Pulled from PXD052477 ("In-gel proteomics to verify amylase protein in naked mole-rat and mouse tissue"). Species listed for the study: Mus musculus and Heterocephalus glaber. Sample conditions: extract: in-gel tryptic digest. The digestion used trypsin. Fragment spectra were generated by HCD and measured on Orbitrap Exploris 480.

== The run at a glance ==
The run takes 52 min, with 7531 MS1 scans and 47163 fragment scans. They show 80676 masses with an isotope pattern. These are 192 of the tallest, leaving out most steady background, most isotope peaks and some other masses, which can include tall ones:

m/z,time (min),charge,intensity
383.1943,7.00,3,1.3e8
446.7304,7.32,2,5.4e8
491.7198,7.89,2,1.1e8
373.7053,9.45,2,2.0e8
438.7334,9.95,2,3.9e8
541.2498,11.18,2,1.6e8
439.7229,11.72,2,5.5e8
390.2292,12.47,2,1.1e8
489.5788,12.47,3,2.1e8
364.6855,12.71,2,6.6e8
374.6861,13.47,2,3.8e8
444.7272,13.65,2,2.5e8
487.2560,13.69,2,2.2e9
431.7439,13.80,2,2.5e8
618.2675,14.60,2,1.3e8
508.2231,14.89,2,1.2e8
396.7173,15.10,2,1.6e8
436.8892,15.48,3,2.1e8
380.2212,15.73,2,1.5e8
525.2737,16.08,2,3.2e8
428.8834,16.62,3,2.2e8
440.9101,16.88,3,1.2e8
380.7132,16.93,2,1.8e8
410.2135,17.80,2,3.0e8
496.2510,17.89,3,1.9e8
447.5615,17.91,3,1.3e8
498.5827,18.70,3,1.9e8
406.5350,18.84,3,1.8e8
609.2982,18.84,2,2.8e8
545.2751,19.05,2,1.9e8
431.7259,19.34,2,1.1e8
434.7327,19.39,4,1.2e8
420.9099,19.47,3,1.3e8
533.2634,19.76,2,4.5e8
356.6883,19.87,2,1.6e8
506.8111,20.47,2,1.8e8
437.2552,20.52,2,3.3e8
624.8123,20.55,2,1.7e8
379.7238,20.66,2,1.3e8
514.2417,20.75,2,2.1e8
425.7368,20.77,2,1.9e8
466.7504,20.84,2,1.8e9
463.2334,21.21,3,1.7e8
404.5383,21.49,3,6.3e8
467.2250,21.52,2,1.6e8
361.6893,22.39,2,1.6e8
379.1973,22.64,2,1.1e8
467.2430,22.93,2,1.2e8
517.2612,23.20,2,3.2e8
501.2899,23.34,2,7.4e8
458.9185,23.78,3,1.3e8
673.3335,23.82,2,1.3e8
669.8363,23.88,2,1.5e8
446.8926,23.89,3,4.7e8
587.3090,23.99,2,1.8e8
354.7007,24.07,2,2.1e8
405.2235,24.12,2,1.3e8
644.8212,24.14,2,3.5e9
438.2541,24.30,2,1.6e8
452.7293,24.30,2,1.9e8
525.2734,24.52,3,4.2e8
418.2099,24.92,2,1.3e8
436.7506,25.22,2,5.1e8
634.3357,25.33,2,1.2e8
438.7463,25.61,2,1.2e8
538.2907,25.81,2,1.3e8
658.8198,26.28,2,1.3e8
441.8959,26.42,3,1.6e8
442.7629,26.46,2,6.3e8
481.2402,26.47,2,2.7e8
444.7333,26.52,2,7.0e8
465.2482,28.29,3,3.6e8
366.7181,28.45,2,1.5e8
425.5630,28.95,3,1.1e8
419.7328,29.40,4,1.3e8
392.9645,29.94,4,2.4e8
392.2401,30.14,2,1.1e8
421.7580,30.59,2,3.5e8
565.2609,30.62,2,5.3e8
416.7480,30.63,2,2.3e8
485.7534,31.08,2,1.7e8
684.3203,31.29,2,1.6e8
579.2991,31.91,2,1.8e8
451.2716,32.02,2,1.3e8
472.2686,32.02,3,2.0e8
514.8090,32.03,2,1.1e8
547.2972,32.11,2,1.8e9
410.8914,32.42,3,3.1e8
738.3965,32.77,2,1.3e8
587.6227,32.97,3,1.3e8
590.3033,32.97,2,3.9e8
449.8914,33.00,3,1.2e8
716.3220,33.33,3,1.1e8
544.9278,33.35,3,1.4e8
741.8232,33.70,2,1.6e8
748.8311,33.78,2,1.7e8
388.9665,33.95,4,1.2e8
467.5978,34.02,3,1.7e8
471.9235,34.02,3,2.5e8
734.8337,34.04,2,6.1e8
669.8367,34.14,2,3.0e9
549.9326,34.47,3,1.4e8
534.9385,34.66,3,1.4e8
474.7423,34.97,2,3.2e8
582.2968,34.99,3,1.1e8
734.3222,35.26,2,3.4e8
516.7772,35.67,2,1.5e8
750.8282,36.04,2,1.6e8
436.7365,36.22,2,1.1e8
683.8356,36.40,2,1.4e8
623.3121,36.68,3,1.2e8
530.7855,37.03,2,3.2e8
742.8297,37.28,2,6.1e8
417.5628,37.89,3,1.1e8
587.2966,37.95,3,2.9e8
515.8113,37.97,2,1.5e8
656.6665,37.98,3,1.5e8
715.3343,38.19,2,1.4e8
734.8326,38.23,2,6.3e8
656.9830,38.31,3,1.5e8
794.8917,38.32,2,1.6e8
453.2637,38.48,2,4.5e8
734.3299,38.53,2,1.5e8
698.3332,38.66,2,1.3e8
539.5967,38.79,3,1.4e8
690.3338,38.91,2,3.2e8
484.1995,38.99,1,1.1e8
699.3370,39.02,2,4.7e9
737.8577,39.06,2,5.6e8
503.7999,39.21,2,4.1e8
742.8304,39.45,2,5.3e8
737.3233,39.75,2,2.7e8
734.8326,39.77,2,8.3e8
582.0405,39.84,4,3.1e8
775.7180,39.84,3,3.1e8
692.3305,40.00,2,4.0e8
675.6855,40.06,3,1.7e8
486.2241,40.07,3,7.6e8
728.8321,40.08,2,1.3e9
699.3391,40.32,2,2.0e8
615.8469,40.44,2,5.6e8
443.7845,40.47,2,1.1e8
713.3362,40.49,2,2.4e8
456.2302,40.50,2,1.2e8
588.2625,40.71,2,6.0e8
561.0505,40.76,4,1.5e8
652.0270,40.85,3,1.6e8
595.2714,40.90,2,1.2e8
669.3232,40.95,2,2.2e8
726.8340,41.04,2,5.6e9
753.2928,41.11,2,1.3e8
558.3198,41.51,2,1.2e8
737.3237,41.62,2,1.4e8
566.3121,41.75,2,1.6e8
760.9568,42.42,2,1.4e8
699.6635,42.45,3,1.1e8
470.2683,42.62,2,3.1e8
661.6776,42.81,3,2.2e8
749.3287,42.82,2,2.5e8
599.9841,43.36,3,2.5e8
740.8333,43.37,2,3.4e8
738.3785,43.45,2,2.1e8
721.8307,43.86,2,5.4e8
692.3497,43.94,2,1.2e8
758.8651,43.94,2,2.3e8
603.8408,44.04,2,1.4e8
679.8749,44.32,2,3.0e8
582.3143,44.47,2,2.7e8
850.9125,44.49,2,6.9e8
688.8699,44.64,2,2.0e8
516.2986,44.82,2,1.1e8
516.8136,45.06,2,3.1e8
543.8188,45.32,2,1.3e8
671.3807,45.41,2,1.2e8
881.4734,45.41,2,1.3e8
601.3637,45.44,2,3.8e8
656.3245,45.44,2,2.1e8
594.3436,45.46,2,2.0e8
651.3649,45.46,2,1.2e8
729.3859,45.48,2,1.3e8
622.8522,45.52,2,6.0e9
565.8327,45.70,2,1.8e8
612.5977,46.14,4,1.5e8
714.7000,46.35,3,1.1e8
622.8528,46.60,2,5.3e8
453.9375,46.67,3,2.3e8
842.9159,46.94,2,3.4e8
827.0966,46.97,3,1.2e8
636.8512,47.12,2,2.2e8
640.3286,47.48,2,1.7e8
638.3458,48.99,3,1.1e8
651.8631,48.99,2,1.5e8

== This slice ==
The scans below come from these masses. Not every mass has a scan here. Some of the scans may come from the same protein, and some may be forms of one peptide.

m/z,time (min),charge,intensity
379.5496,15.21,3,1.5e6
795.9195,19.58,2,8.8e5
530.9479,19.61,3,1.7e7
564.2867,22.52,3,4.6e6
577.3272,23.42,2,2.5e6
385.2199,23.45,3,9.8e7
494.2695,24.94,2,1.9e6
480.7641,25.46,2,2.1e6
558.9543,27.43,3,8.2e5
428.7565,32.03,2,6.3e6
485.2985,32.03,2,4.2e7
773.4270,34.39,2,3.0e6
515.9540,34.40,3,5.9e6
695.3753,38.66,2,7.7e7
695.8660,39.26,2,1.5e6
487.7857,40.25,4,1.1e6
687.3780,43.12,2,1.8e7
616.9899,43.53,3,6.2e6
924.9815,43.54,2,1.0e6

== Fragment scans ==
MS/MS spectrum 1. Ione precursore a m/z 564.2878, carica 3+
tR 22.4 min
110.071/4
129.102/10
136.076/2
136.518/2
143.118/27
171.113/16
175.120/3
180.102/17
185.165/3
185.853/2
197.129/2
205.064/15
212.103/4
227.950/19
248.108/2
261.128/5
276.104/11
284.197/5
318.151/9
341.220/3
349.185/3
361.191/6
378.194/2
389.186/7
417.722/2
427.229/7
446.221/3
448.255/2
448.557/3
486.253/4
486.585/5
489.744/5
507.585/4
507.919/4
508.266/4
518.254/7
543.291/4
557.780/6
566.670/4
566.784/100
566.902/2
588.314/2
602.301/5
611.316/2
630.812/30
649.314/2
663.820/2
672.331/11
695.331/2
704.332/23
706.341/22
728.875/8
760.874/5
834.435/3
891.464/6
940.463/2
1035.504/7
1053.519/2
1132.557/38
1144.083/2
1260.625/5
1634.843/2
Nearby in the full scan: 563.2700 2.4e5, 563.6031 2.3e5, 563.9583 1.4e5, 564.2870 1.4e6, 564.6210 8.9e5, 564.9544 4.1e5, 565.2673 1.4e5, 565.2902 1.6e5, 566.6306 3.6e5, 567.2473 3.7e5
Fragment assignments: none made
Possible peptides: unidentified

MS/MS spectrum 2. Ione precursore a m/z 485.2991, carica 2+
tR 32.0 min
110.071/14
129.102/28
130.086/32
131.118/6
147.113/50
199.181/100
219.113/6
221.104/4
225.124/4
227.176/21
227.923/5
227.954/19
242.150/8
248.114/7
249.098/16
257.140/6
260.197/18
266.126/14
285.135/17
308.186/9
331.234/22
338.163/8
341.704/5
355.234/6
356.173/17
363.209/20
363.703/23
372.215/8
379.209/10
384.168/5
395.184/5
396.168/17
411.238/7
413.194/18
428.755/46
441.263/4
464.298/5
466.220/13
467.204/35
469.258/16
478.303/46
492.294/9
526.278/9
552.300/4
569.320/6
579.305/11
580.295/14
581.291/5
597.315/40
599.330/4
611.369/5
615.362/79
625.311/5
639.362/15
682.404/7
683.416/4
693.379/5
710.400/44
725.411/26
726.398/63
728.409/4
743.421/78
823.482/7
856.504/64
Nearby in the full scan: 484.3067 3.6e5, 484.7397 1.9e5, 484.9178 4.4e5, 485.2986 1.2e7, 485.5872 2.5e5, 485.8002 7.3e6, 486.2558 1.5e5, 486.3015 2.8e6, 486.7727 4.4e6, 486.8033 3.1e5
Fragment assignments:
147.113: y1
260.197: y2
331.234: y3
478.303: y4
615.362: y5
308.186: y5++
743.421: y6
372.215: y6++
856.504: y7
428.755: y7++
227.176: b2
355.234: b3
492.294: b4
639.362: b5
710.400: b6
823.482: b7
129.102: y1-H2O
130.086: y1-NH3
726.398: y6-NH3
363.703: y6-NH3++
693.379: b6-NH3
199.181: a2
464.298: a4
611.369: a5
682.404: a6
219.113: int FA
242.150: int LQ
257.140: int HF-CO
266.126: int QH
285.135: int HF
356.173: int HFA
379.209: int LQH
413.194: int QHF
469.258: int HFAL
526.278: int LQHF
110.071: immonium H
Possible peptides:
1. ILQHFALK | 0.99
From: GTP:AMP phosphotransferase AK3, mitochondrial (Ak3, A0AAX6NW47, Heterocephalus glaber)

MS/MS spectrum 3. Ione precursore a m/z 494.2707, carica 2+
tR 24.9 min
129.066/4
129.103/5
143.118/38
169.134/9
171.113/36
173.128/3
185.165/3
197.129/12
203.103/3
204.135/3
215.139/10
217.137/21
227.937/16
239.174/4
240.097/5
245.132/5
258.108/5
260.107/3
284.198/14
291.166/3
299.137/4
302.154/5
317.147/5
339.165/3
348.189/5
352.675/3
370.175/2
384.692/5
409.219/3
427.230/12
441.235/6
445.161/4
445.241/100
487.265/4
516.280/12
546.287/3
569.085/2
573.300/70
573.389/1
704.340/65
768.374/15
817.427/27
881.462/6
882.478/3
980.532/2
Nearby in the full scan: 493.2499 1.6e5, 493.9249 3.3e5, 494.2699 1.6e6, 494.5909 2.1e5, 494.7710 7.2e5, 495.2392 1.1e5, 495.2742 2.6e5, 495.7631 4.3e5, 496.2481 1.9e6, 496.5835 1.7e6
Fragment assignments:
204.135: y2
291.166: y3
348.189: y4
445.241: y5
516.280: y6
573.300: y7
704.340: y8
352.675: y8++
817.427: y9
409.219: y9++
171.113: b2
284.198: b3
129.103: y1-H2O
427.230: y5-H2O
143.118: a2
129.066: int GA
217.137: int IM-CO
245.132: int IM
260.107: int MGA
299.137: int PGSG
302.154: int IMG
Possible peptides:
1. AVIMGAPGSGK | 0.99
From: GTP:AMP phosphotransferase AK3, mitochondrial (Ak3, A0AAX6NW47, Heterocephalus glaber)

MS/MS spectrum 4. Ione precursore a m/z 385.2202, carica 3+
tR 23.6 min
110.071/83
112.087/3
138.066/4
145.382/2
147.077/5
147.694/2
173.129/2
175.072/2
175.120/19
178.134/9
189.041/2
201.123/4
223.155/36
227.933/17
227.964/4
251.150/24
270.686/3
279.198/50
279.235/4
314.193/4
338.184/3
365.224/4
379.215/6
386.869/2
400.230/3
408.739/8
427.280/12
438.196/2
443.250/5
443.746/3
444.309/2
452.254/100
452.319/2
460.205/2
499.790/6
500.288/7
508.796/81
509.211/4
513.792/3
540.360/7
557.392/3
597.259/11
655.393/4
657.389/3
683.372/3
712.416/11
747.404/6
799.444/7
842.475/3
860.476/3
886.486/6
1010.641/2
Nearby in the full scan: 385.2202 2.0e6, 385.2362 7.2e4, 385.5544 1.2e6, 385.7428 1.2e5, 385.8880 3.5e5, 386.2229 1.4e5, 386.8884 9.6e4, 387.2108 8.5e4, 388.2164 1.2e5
Fragment assignments:
175.120: y1
444.309: y3
557.392: y4
279.198: y4++
365.224: y6++
408.739: y7++
452.254: y8++
508.796: y9++
251.150: b2
338.184: b3
597.259: b6
314.193: y2-NH3
427.280: y3-NH3
540.360: y4-NH3
270.686: y4-NH3++
655.393: y5-NH3
712.416: y6-NH3
799.444: y7-NH3
400.230: y7-NH3++
886.486: y8-NH3
443.250: y8-H2O++
443.746: y8-NH3++
499.790: y9-H2O++
500.288: y9-NH3++
223.155: a2
379.215: precursor-H2O+++
147.077: int SS-CO
173.129: int LS-CO
175.072: int SS
201.123: int LS
110.071: immonium H
112.087: immonium R-NH3
Possible peptides:
1. HLSSGDLLRR | 0.99
From: GTP:AMP phosphotransferase AK3, mitochondrial (Ak3, A0AAX6NW47, Heterocephalus glaber)

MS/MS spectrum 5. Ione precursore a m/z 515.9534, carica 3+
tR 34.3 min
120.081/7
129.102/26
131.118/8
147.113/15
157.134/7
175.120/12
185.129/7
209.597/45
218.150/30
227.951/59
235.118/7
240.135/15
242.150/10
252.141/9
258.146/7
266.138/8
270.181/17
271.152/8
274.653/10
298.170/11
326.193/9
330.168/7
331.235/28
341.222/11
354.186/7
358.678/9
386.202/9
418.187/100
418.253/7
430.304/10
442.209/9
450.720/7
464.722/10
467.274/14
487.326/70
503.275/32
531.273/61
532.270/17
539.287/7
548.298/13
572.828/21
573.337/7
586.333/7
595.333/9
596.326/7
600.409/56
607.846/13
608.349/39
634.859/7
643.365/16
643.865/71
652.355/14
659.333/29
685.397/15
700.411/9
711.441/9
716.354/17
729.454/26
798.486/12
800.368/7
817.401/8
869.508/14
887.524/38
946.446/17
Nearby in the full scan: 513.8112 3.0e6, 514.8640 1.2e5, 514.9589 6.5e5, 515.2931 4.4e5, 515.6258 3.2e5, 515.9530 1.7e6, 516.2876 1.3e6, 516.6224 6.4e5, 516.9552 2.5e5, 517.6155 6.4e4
Fragment assignments:
147.113: y1
218.150: y2
331.235: y3
430.304: y4
487.326: y5
600.409: y6
729.454: y7
887.524: y9
271.152: b2
418.187: b3
209.597: b3++
531.273: b4
266.138: b4++
659.333: b5
330.168: b5++
716.354: b6
358.678: b6++
817.401: b7
946.446: b8
129.102: y1-H2O
711.441: y7-H2O
869.508: y9-H2O
467.274: b4-CH4SO
595.333: b5-CH4SO
652.355: b6-CH4SO
800.368: b7-NH3
464.722: b8-H2O++
503.275: a4
157.134: int LA-CO
185.129: int LA
242.150: int LQ
270.181: int IGV
341.222: int GVLA
Possible peptides:
1. RNM[Oxidation]LQGTEIGVLAK | 0.99
From: GTP:AMP phosphotransferase AK3, mitochondrial (Ak3, A0AAX6NW47, Heterocephalus glaber)

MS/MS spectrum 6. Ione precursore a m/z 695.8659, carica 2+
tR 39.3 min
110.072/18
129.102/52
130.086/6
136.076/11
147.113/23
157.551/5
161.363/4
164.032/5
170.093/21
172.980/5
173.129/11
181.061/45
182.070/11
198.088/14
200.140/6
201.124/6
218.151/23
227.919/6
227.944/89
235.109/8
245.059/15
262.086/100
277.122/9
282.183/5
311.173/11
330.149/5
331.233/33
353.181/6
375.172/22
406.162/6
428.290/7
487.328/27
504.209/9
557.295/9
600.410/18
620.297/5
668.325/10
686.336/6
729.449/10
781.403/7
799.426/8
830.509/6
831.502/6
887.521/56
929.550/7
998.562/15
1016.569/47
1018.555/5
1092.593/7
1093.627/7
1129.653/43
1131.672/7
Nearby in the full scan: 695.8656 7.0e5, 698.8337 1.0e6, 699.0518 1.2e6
Compared with scan 5, this peptide measures about 155.12 Da lighter. Shared peaks include scan 5's y1, y2, y3, y5, y6, y7 and y9. Shifted by that mass: that scan's b5 to 504.209 (b4 here).
Fragment assignments:
147.113: y1
218.151: y2
331.233: y3
487.328: y5
600.410: y6
729.449: y7
830.509: y8
887.521: y9
1016.569: y10
1129.653: y11
262.086: b2
375.172: b3
504.209: b4
129.102: y1-H2O
130.086: y1-NH3
200.140: y2-H2O
201.124: y2-NH3
998.562: y10-H2O
198.088: b2-CH4SO
245.059: b2-NH3
311.173: b3-CH4SO
Possible peptides:
1. NM[Oxidation]LQ[Deamidated]GTEIGVLAK | 0.99
From: GTP:AMP phosphotransferase AK3, mitochondrial (Ak3, A0AAX6NW47, Heterocephalus glaber)

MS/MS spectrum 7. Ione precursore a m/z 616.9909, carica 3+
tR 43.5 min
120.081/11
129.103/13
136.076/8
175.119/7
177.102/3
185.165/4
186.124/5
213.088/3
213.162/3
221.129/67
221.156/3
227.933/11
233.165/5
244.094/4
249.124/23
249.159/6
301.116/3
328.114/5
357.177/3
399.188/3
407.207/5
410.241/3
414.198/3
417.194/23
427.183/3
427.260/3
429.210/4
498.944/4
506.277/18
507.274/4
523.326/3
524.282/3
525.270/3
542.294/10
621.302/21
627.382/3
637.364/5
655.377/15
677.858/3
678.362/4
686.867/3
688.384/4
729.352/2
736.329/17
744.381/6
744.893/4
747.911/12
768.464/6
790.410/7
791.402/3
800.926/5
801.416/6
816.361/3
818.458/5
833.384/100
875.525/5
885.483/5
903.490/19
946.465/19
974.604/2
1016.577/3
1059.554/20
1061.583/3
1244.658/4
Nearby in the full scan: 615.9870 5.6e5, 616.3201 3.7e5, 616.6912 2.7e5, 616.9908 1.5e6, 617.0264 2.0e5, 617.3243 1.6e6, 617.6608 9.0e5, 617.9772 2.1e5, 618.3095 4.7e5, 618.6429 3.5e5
Fragment assignments:
175.119: y1
407.207: y3
506.277: y4
621.302: y5
736.329: y6
833.384: y7
417.194: y7++
946.465: y8
1059.554: y9
1244.658: y11
686.867: y12++
744.381: y13++
800.926: y14++
249.124: b2
790.410: b7
903.490: b8
1016.577: b9
816.361: y7-NH3
677.858: y12-H2O++
885.483: b8-H2O
221.129: a2
186.124: int GK
213.088: int PD
244.094: int DQ
301.116: int DQG
328.114: int PDD
357.177: int IDQ
414.198: int IDQG
427.183: int PDDV
429.210: int DQGK
120.081: immonium F
678.362: y12-H2O++ 13C
Possible peptides:
1. TFIDQGKLIPDDVMTR | 0.99
From: GTP:AMP phosphotransferase AK3, mitochondrial (Ak3, A0AAX6NW47, Heterocephalus glaber)

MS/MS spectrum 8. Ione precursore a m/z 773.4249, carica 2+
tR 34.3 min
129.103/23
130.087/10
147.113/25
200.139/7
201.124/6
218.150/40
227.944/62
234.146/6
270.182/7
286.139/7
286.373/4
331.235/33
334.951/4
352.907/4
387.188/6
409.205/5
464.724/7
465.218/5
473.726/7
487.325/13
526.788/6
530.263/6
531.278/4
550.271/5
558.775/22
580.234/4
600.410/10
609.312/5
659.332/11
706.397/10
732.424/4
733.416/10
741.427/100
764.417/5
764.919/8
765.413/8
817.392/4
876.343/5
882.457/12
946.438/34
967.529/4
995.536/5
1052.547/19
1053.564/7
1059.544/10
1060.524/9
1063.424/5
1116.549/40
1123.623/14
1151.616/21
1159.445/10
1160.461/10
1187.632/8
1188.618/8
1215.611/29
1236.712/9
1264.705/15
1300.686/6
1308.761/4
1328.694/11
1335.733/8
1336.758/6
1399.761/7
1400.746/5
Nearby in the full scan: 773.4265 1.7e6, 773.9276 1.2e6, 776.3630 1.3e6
Same neutral mass as scan 5, at another charge and at about the same time. Shared peaks include scan 5's b5, b7, b8, y1, y2, y3, y5 and y6.
Fragment assignments:
147.113: y1
218.150: y2
331.235: y3
487.325: y5
600.410: y6
531.278: b4
659.332: b5
817.392: b7
409.205: b7++
946.438: b8
473.726: b8++
1059.544: b9
530.263: b9++
1116.549: b10
558.775: b10++
1215.611: b11
1328.694: b12
1399.761: b13
129.103: y1-H2O
130.087: y1-NH3
200.139: y2-H2O
201.124: y2-NH3
464.724: b8-H2O++
465.218: b8-NH3++
1052.547: b10-CH4SO
550.271: b10-NH3++
1151.616: b11-CH4SO
1264.705: b12-CH4SO
1335.733: b13-CH4SO
741.427: precursor-CH4SO++
764.417: precursor-H2O++
764.919: precursor-NH3++
270.182: int IGV
Possible peptides:
1. RNM[Oxidation]LQGTEIGVLAK | 0.99
From: GTP:AMP phosphotransferase AK3, mitochondrial (Ak3, A0AAX6NW47, Heterocephalus glaber)

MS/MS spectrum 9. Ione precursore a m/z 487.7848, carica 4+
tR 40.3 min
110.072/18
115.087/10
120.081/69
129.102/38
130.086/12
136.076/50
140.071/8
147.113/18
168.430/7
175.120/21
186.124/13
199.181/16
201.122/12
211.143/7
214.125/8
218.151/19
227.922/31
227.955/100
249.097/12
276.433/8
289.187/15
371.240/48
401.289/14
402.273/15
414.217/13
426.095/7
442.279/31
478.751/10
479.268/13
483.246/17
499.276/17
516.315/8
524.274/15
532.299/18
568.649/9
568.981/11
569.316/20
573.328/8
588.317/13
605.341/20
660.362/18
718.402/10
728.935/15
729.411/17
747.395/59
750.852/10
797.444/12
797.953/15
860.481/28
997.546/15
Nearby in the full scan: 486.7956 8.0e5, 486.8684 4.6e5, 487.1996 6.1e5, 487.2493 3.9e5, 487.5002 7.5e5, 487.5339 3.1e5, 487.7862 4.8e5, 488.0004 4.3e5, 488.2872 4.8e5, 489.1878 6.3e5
Fragment assignments:
175.120: y1
401.289: y3
516.315: y4
573.328: y5
660.362: y6
747.395: y7
860.481: y8
997.546: y9
499.276: y9++
797.444: y14++
199.181: a2
110.072: immonium H
120.081: immonium F
797.953: y14++ 13C
Possible peptides:
1. ILQHFALKHLSSGDLLR | 0.99
From: GTP:AMP phosphotransferase AK3, mitochondrial (Ak3, A0AAX6NW47, Heterocephalus glaber)

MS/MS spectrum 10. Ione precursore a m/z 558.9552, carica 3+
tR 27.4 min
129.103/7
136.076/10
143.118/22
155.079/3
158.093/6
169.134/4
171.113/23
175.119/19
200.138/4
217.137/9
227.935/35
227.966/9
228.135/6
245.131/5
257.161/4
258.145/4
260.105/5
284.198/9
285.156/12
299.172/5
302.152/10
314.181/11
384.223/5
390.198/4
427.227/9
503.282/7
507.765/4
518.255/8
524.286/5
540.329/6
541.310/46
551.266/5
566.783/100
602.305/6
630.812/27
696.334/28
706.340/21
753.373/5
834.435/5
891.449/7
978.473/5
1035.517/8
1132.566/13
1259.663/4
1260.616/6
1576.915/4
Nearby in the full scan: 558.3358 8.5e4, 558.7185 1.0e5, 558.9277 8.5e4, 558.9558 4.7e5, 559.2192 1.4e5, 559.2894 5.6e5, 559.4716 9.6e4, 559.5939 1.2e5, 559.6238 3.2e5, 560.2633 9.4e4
Fragment assignments: none made
Possible peptides: unidentified

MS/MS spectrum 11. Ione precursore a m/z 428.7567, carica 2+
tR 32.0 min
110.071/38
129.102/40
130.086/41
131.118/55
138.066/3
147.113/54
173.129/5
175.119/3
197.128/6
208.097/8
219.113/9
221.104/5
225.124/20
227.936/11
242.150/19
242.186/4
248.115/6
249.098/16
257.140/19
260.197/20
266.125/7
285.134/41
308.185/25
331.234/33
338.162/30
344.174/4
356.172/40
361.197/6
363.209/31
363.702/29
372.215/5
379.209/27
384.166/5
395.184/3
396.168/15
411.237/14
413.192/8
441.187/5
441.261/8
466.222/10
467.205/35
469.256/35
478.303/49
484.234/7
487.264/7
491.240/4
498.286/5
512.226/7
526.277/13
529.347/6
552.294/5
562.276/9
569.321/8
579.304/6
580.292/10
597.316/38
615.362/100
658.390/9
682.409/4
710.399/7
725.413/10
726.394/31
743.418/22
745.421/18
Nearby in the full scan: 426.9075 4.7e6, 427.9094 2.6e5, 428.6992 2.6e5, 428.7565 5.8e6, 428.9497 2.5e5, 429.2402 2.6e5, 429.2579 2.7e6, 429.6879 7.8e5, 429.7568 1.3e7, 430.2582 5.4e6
Against scan 2, the neutral mass is about 113.08 Da lighter. The two peak together, so the shorter may have broken off the longer in the ion source. Shared peaks include that scan's y1, y2, y3, y4, y5, y5++, y6 and y6++. Moved by the same mass: scan 2's b3 to 242.150 (b2 here), b4 to 379.209 (b3 here), b5 to 526.277 (b4 here), b6 to 597.316 (b5 here), b7 to 710.399 (b6 here).
Fragment assignments:
147.113: y1
260.197: y2
331.234: y3
478.303: y4
615.362: y5
308.185: y5++
743.418: y6
372.215: y6++
242.150: b2
379.209: b3
526.277: b4
597.316: b5
710.399: b6
129.102: y1-H2O
130.086: y1-NH3
242.186: y2-H2O
726.394: y6-NH3
363.702: y6-NH3++
225.124: b2-NH3
361.197: b3-H2O
579.304: b5-H2O
580.292: b5-NH3
498.286: a4
569.321: a5
219.113: int FA
257.140: int HF-CO
266.125: int QH
285.134: int HF
356.172: int HFA
413.192: int QHF
469.256: int HFAL
484.234: int QHFA
110.071: immonium H
Possible peptides:
1. LQHFALK | 0.99
From: GTP:AMP phosphotransferase AK3, mitochondrial (Ak3, A0AAX6NW47, Heterocephalus glaber)

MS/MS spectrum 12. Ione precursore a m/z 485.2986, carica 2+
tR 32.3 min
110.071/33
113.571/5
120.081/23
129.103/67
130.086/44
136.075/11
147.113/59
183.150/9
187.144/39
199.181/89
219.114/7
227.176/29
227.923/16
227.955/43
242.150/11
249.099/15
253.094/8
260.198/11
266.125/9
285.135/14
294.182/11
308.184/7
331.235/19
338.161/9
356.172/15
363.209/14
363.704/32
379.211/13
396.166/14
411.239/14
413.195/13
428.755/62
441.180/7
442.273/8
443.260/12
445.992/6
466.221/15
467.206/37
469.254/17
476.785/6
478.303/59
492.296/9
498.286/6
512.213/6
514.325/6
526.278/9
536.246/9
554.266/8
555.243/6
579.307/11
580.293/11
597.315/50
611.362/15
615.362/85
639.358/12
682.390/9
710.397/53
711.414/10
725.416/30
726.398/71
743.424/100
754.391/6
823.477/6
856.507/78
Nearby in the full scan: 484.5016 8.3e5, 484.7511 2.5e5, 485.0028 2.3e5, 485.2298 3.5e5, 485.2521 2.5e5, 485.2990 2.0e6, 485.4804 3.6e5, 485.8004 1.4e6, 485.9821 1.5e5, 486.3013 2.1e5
The same precursor as scan 2 and at about the same time. Recurring here: that scan's y2, y3, y4, y5, y5++, y6, y7 and y7++.
Fragment assignments:
147.113: y1
260.198: y2
331.235: y3
478.303: y4
615.362: y5
308.184: y5++
743.424: y6
856.507: y7
428.755: y7++
227.176: b2
492.296: b4
639.358: b5
710.397: b6
823.477: b7
129.103: y1-H2O
130.086: y1-NH3
726.398: y6-NH3
363.704: y6-NH3++
199.181: a2
476.785: precursor-NH3++
219.114: int FA
242.150: int LQ
266.125: int QH
285.135: int HF
356.172: int HFA
379.211: int LQH
413.195: int QHF
469.254: int HFAL
526.278: int LQHF
110.071: immonium H
120.081: immonium F
Possible peptides:
1. ILQHFALK | 0.99
From: GTP:AMP phosphotransferase AK3, mitochondrial (Ak3, A0AAX6NW47, Heterocephalus glaber)

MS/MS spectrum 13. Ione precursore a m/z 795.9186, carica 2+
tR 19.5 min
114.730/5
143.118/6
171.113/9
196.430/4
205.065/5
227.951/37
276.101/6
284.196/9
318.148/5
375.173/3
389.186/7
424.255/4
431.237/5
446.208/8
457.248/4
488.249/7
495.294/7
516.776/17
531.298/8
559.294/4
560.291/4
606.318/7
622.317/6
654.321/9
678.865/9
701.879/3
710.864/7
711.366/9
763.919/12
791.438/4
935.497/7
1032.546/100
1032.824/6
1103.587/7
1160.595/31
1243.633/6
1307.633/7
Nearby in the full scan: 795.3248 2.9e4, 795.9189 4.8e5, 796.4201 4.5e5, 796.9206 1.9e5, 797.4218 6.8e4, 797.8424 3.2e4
Relative to scan 3, this peptide measures about 603.30 Da heavier. Recurring here: that scan's b2 and b3. Moved by the same mass, divided by the ion's charge: scan 3's y8 to 1307.633 (y14 here), y8++ to 654.321 (y14++ here), y9++ to 710.864 (y15++ here).
Fragment assignments:
606.318: y6
791.438: y8
935.497: y10
1032.546: y11
516.776: y11++
1103.587: y12
1160.595: y13
1307.633: y14
654.321: y14++
710.864: y15++
171.113: b2
284.196: b3
431.237: b4
488.249: b5
559.294: b6
531.298: y5-H2O
1243.633: y14-CH4SO
678.865: y15-CH4SO++
424.255: b5-CH4SO
495.294: b6-CH4SO
143.118: a2
763.919: precursor-CH4SO++
205.065: int M[Oxidation]G
276.101: int M[Oxidation]GA
318.148: int IM[Oxidation]G
389.186: int IM[Oxidation]GA
711.366: y15++ 13C
Possible peptides:
1. AVIM[Oxidation]GAPGSGKGTVSSR | 0.99
From: GTP:AMP phosphotransferase AK3, mitochondrial (Ak3, A0AAX6NW47, Heterocephalus glaber)

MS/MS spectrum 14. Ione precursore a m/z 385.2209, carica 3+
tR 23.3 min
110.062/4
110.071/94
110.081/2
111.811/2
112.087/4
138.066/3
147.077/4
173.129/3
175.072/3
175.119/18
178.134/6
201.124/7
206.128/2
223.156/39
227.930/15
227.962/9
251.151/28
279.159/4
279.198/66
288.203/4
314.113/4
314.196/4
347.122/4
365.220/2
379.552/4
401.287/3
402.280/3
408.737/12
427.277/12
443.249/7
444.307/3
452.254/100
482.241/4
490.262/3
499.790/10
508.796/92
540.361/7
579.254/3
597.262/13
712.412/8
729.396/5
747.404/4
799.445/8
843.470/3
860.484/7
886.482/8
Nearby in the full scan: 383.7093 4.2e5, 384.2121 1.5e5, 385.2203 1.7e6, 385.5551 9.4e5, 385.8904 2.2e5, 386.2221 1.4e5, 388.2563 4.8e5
Same precursor as scan 4 and at about the same time. The peaks in common include scan 4's b6, y1, y3, y4++, y6++, y7++, y8++ and y9++.
Fragment assignments:
175.119: y1
444.307: y3
279.198: y4++
365.220: y6++
408.737: y7++
452.254: y8++
508.796: y9++
251.151: b2
482.241: b5
597.262: b6
314.196: y2-NH3
427.277: y3-NH3
540.361: y4-NH3
712.412: y6-NH3
799.445: y7-NH3
886.482: y8-NH3
443.249: y8-H2O++
499.790: y9-H2O++
579.254: b6-H2O
223.156: a2
147.077: int SS-CO
173.129: int LS-CO
175.072: int SS
201.124: int LS
347.122: int SSGD
110.071: immonium H
112.087: immonium R-NH3
Possible peptides:
1. HLSSGDLLRR | 0.99
From: GTP:AMP phosphotransferase AK3, mitochondrial (Ak3, A0AAX6NW47, Heterocephalus glaber)

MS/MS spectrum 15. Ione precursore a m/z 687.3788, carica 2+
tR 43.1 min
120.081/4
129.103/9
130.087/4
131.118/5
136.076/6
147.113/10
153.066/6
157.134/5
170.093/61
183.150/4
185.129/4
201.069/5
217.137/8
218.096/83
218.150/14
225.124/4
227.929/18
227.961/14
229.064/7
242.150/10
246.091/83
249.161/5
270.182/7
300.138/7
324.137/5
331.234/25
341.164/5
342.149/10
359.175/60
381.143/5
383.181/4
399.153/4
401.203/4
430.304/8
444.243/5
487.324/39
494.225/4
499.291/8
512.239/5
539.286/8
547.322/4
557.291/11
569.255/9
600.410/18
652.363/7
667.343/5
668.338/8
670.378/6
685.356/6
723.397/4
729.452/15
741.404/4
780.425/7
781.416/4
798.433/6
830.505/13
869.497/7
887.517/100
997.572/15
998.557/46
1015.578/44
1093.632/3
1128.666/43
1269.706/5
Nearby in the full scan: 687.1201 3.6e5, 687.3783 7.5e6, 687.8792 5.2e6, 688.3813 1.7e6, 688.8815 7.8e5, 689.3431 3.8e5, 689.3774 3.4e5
Compared with scan 6, this peptide measures about 16.97 Da lighter. Recurring here: that scan's y1, y2, y3, y5, y6, y7, y8 and y9.
Fragment assignments:
147.113: y1
218.150: y2
331.234: y3
430.304: y4
487.324: y5
600.410: y6
729.452: y7
830.505: y8
887.517: y9
1015.578: y10
1128.666: y11
246.091: b2
359.175: b3
129.103: y1-H2O
130.087: y1-NH3
997.572: y10-H2O
998.557: y10-NH3
499.291: y10-H2O++
229.064: b2-NH3
341.164: b3-H2O
342.149: b3-NH3
218.096: a2
157.134: int LA-CO
185.129: int LA
242.150: int LQ
270.182: int IGV
401.203: int GTEI
Possible peptides:
1. NMLQGTEIGVLAK | 0.99
From: GTP:AMP phosphotransferase AK3, mitochondrial (Ak3, A0AAX6NW47, Heterocephalus glaber)

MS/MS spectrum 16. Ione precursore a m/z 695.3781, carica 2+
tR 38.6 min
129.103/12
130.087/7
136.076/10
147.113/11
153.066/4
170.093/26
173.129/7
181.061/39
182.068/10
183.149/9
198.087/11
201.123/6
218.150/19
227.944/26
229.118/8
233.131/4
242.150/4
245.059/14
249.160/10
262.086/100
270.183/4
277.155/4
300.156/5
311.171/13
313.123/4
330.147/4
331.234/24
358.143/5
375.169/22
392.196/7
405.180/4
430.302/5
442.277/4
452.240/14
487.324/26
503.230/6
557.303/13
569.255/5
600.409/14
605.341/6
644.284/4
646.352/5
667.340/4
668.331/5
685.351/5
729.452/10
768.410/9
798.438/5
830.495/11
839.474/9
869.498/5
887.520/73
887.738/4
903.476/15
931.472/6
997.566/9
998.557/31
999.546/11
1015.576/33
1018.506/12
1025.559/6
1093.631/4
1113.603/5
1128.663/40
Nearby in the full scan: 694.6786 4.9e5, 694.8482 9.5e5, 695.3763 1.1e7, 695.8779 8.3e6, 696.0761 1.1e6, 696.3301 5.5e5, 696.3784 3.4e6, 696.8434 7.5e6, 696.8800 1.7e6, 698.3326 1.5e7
Relative to scan 6, the neutral mass is about 0.98 Da lighter. The peaks in common include that scan's y1, y2, y3, y5, y6, y7, y8 and y9. Shifted by that mass: that scan's b4 to 503.230, y10 to 1015.576, y11 to 1128.663.
Fragment assignments:
147.113: y1
218.150: y2
331.234: y3
430.302: y4
487.324: y5
600.409: y6
729.452: y7
830.495: y8
887.520: y9
1015.576: y10
1128.663: y11
262.086: b2
375.169: b3
503.230: b4
129.103: y1-H2O
130.087: y1-NH3
201.123: y2-NH3
997.566: y10-H2O
998.557: y10-NH3
198.087: b2-CH4SO
245.059: b2-NH3
311.171: b3-CH4SO
358.143: b3-NH3
242.150: int LQ
270.183: int IGV
300.156: int EIG
Possible peptides:
1. NM[Oxidation]LQGTEIGVLAK | 0.99
From: GTP:AMP phosphotransferase AK3, mitochondrial (Ak3, A0AAX6NW47, Heterocephalus glaber)

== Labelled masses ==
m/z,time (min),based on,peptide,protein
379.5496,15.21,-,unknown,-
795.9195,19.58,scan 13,AVIM[Oxidation]GAPGSGKGTVSSR,Ak3
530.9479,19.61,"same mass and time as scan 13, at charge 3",AVIM[Oxidation]GAPGSGKGTVSSR,Ak3
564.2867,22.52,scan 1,unknown,-
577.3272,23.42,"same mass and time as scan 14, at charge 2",HLSSGDLLRR,Ak3
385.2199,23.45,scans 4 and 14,HLSSGDLLRR,Ak3
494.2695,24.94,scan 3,AVIMGAPGSGK,Ak3
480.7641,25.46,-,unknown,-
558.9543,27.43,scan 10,unknown,-
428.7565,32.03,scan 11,LQHFALK,Ak3
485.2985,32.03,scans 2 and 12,ILQHFALK,Ak3
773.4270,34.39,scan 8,RNM[Oxidation]LQGTEIGVLAK,Ak3
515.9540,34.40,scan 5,RNM[Oxidation]LQGTEIGVLAK,Ak3
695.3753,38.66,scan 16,NM[Oxidation]LQGTEIGVLAK,Ak3
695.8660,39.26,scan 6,NM[Oxidation]LQ[Deamidated]GTEIGVLAK,Ak3
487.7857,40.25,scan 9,ILQHFALKHLSSGDLLR,Ak3
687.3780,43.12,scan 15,NMLQGTEIGVLAK,Ak3
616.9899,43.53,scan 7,TFIDQGKLIPDDVMTR,Ak3
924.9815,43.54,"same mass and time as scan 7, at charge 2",TFIDQGKLIPDDVMTR,Ak3

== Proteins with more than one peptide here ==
- Scans 2, 3, 4, 5, 6, 7, 8, 9, 11, 12, 13, 14, 15 and 16: 9 peptides of GTP:AMP phosphotransferase AK3, mitochondrial (Ak3, A0AAX6NW47, Heterocephalus glaber). These scans cover residues 10-73 of its 227 residues.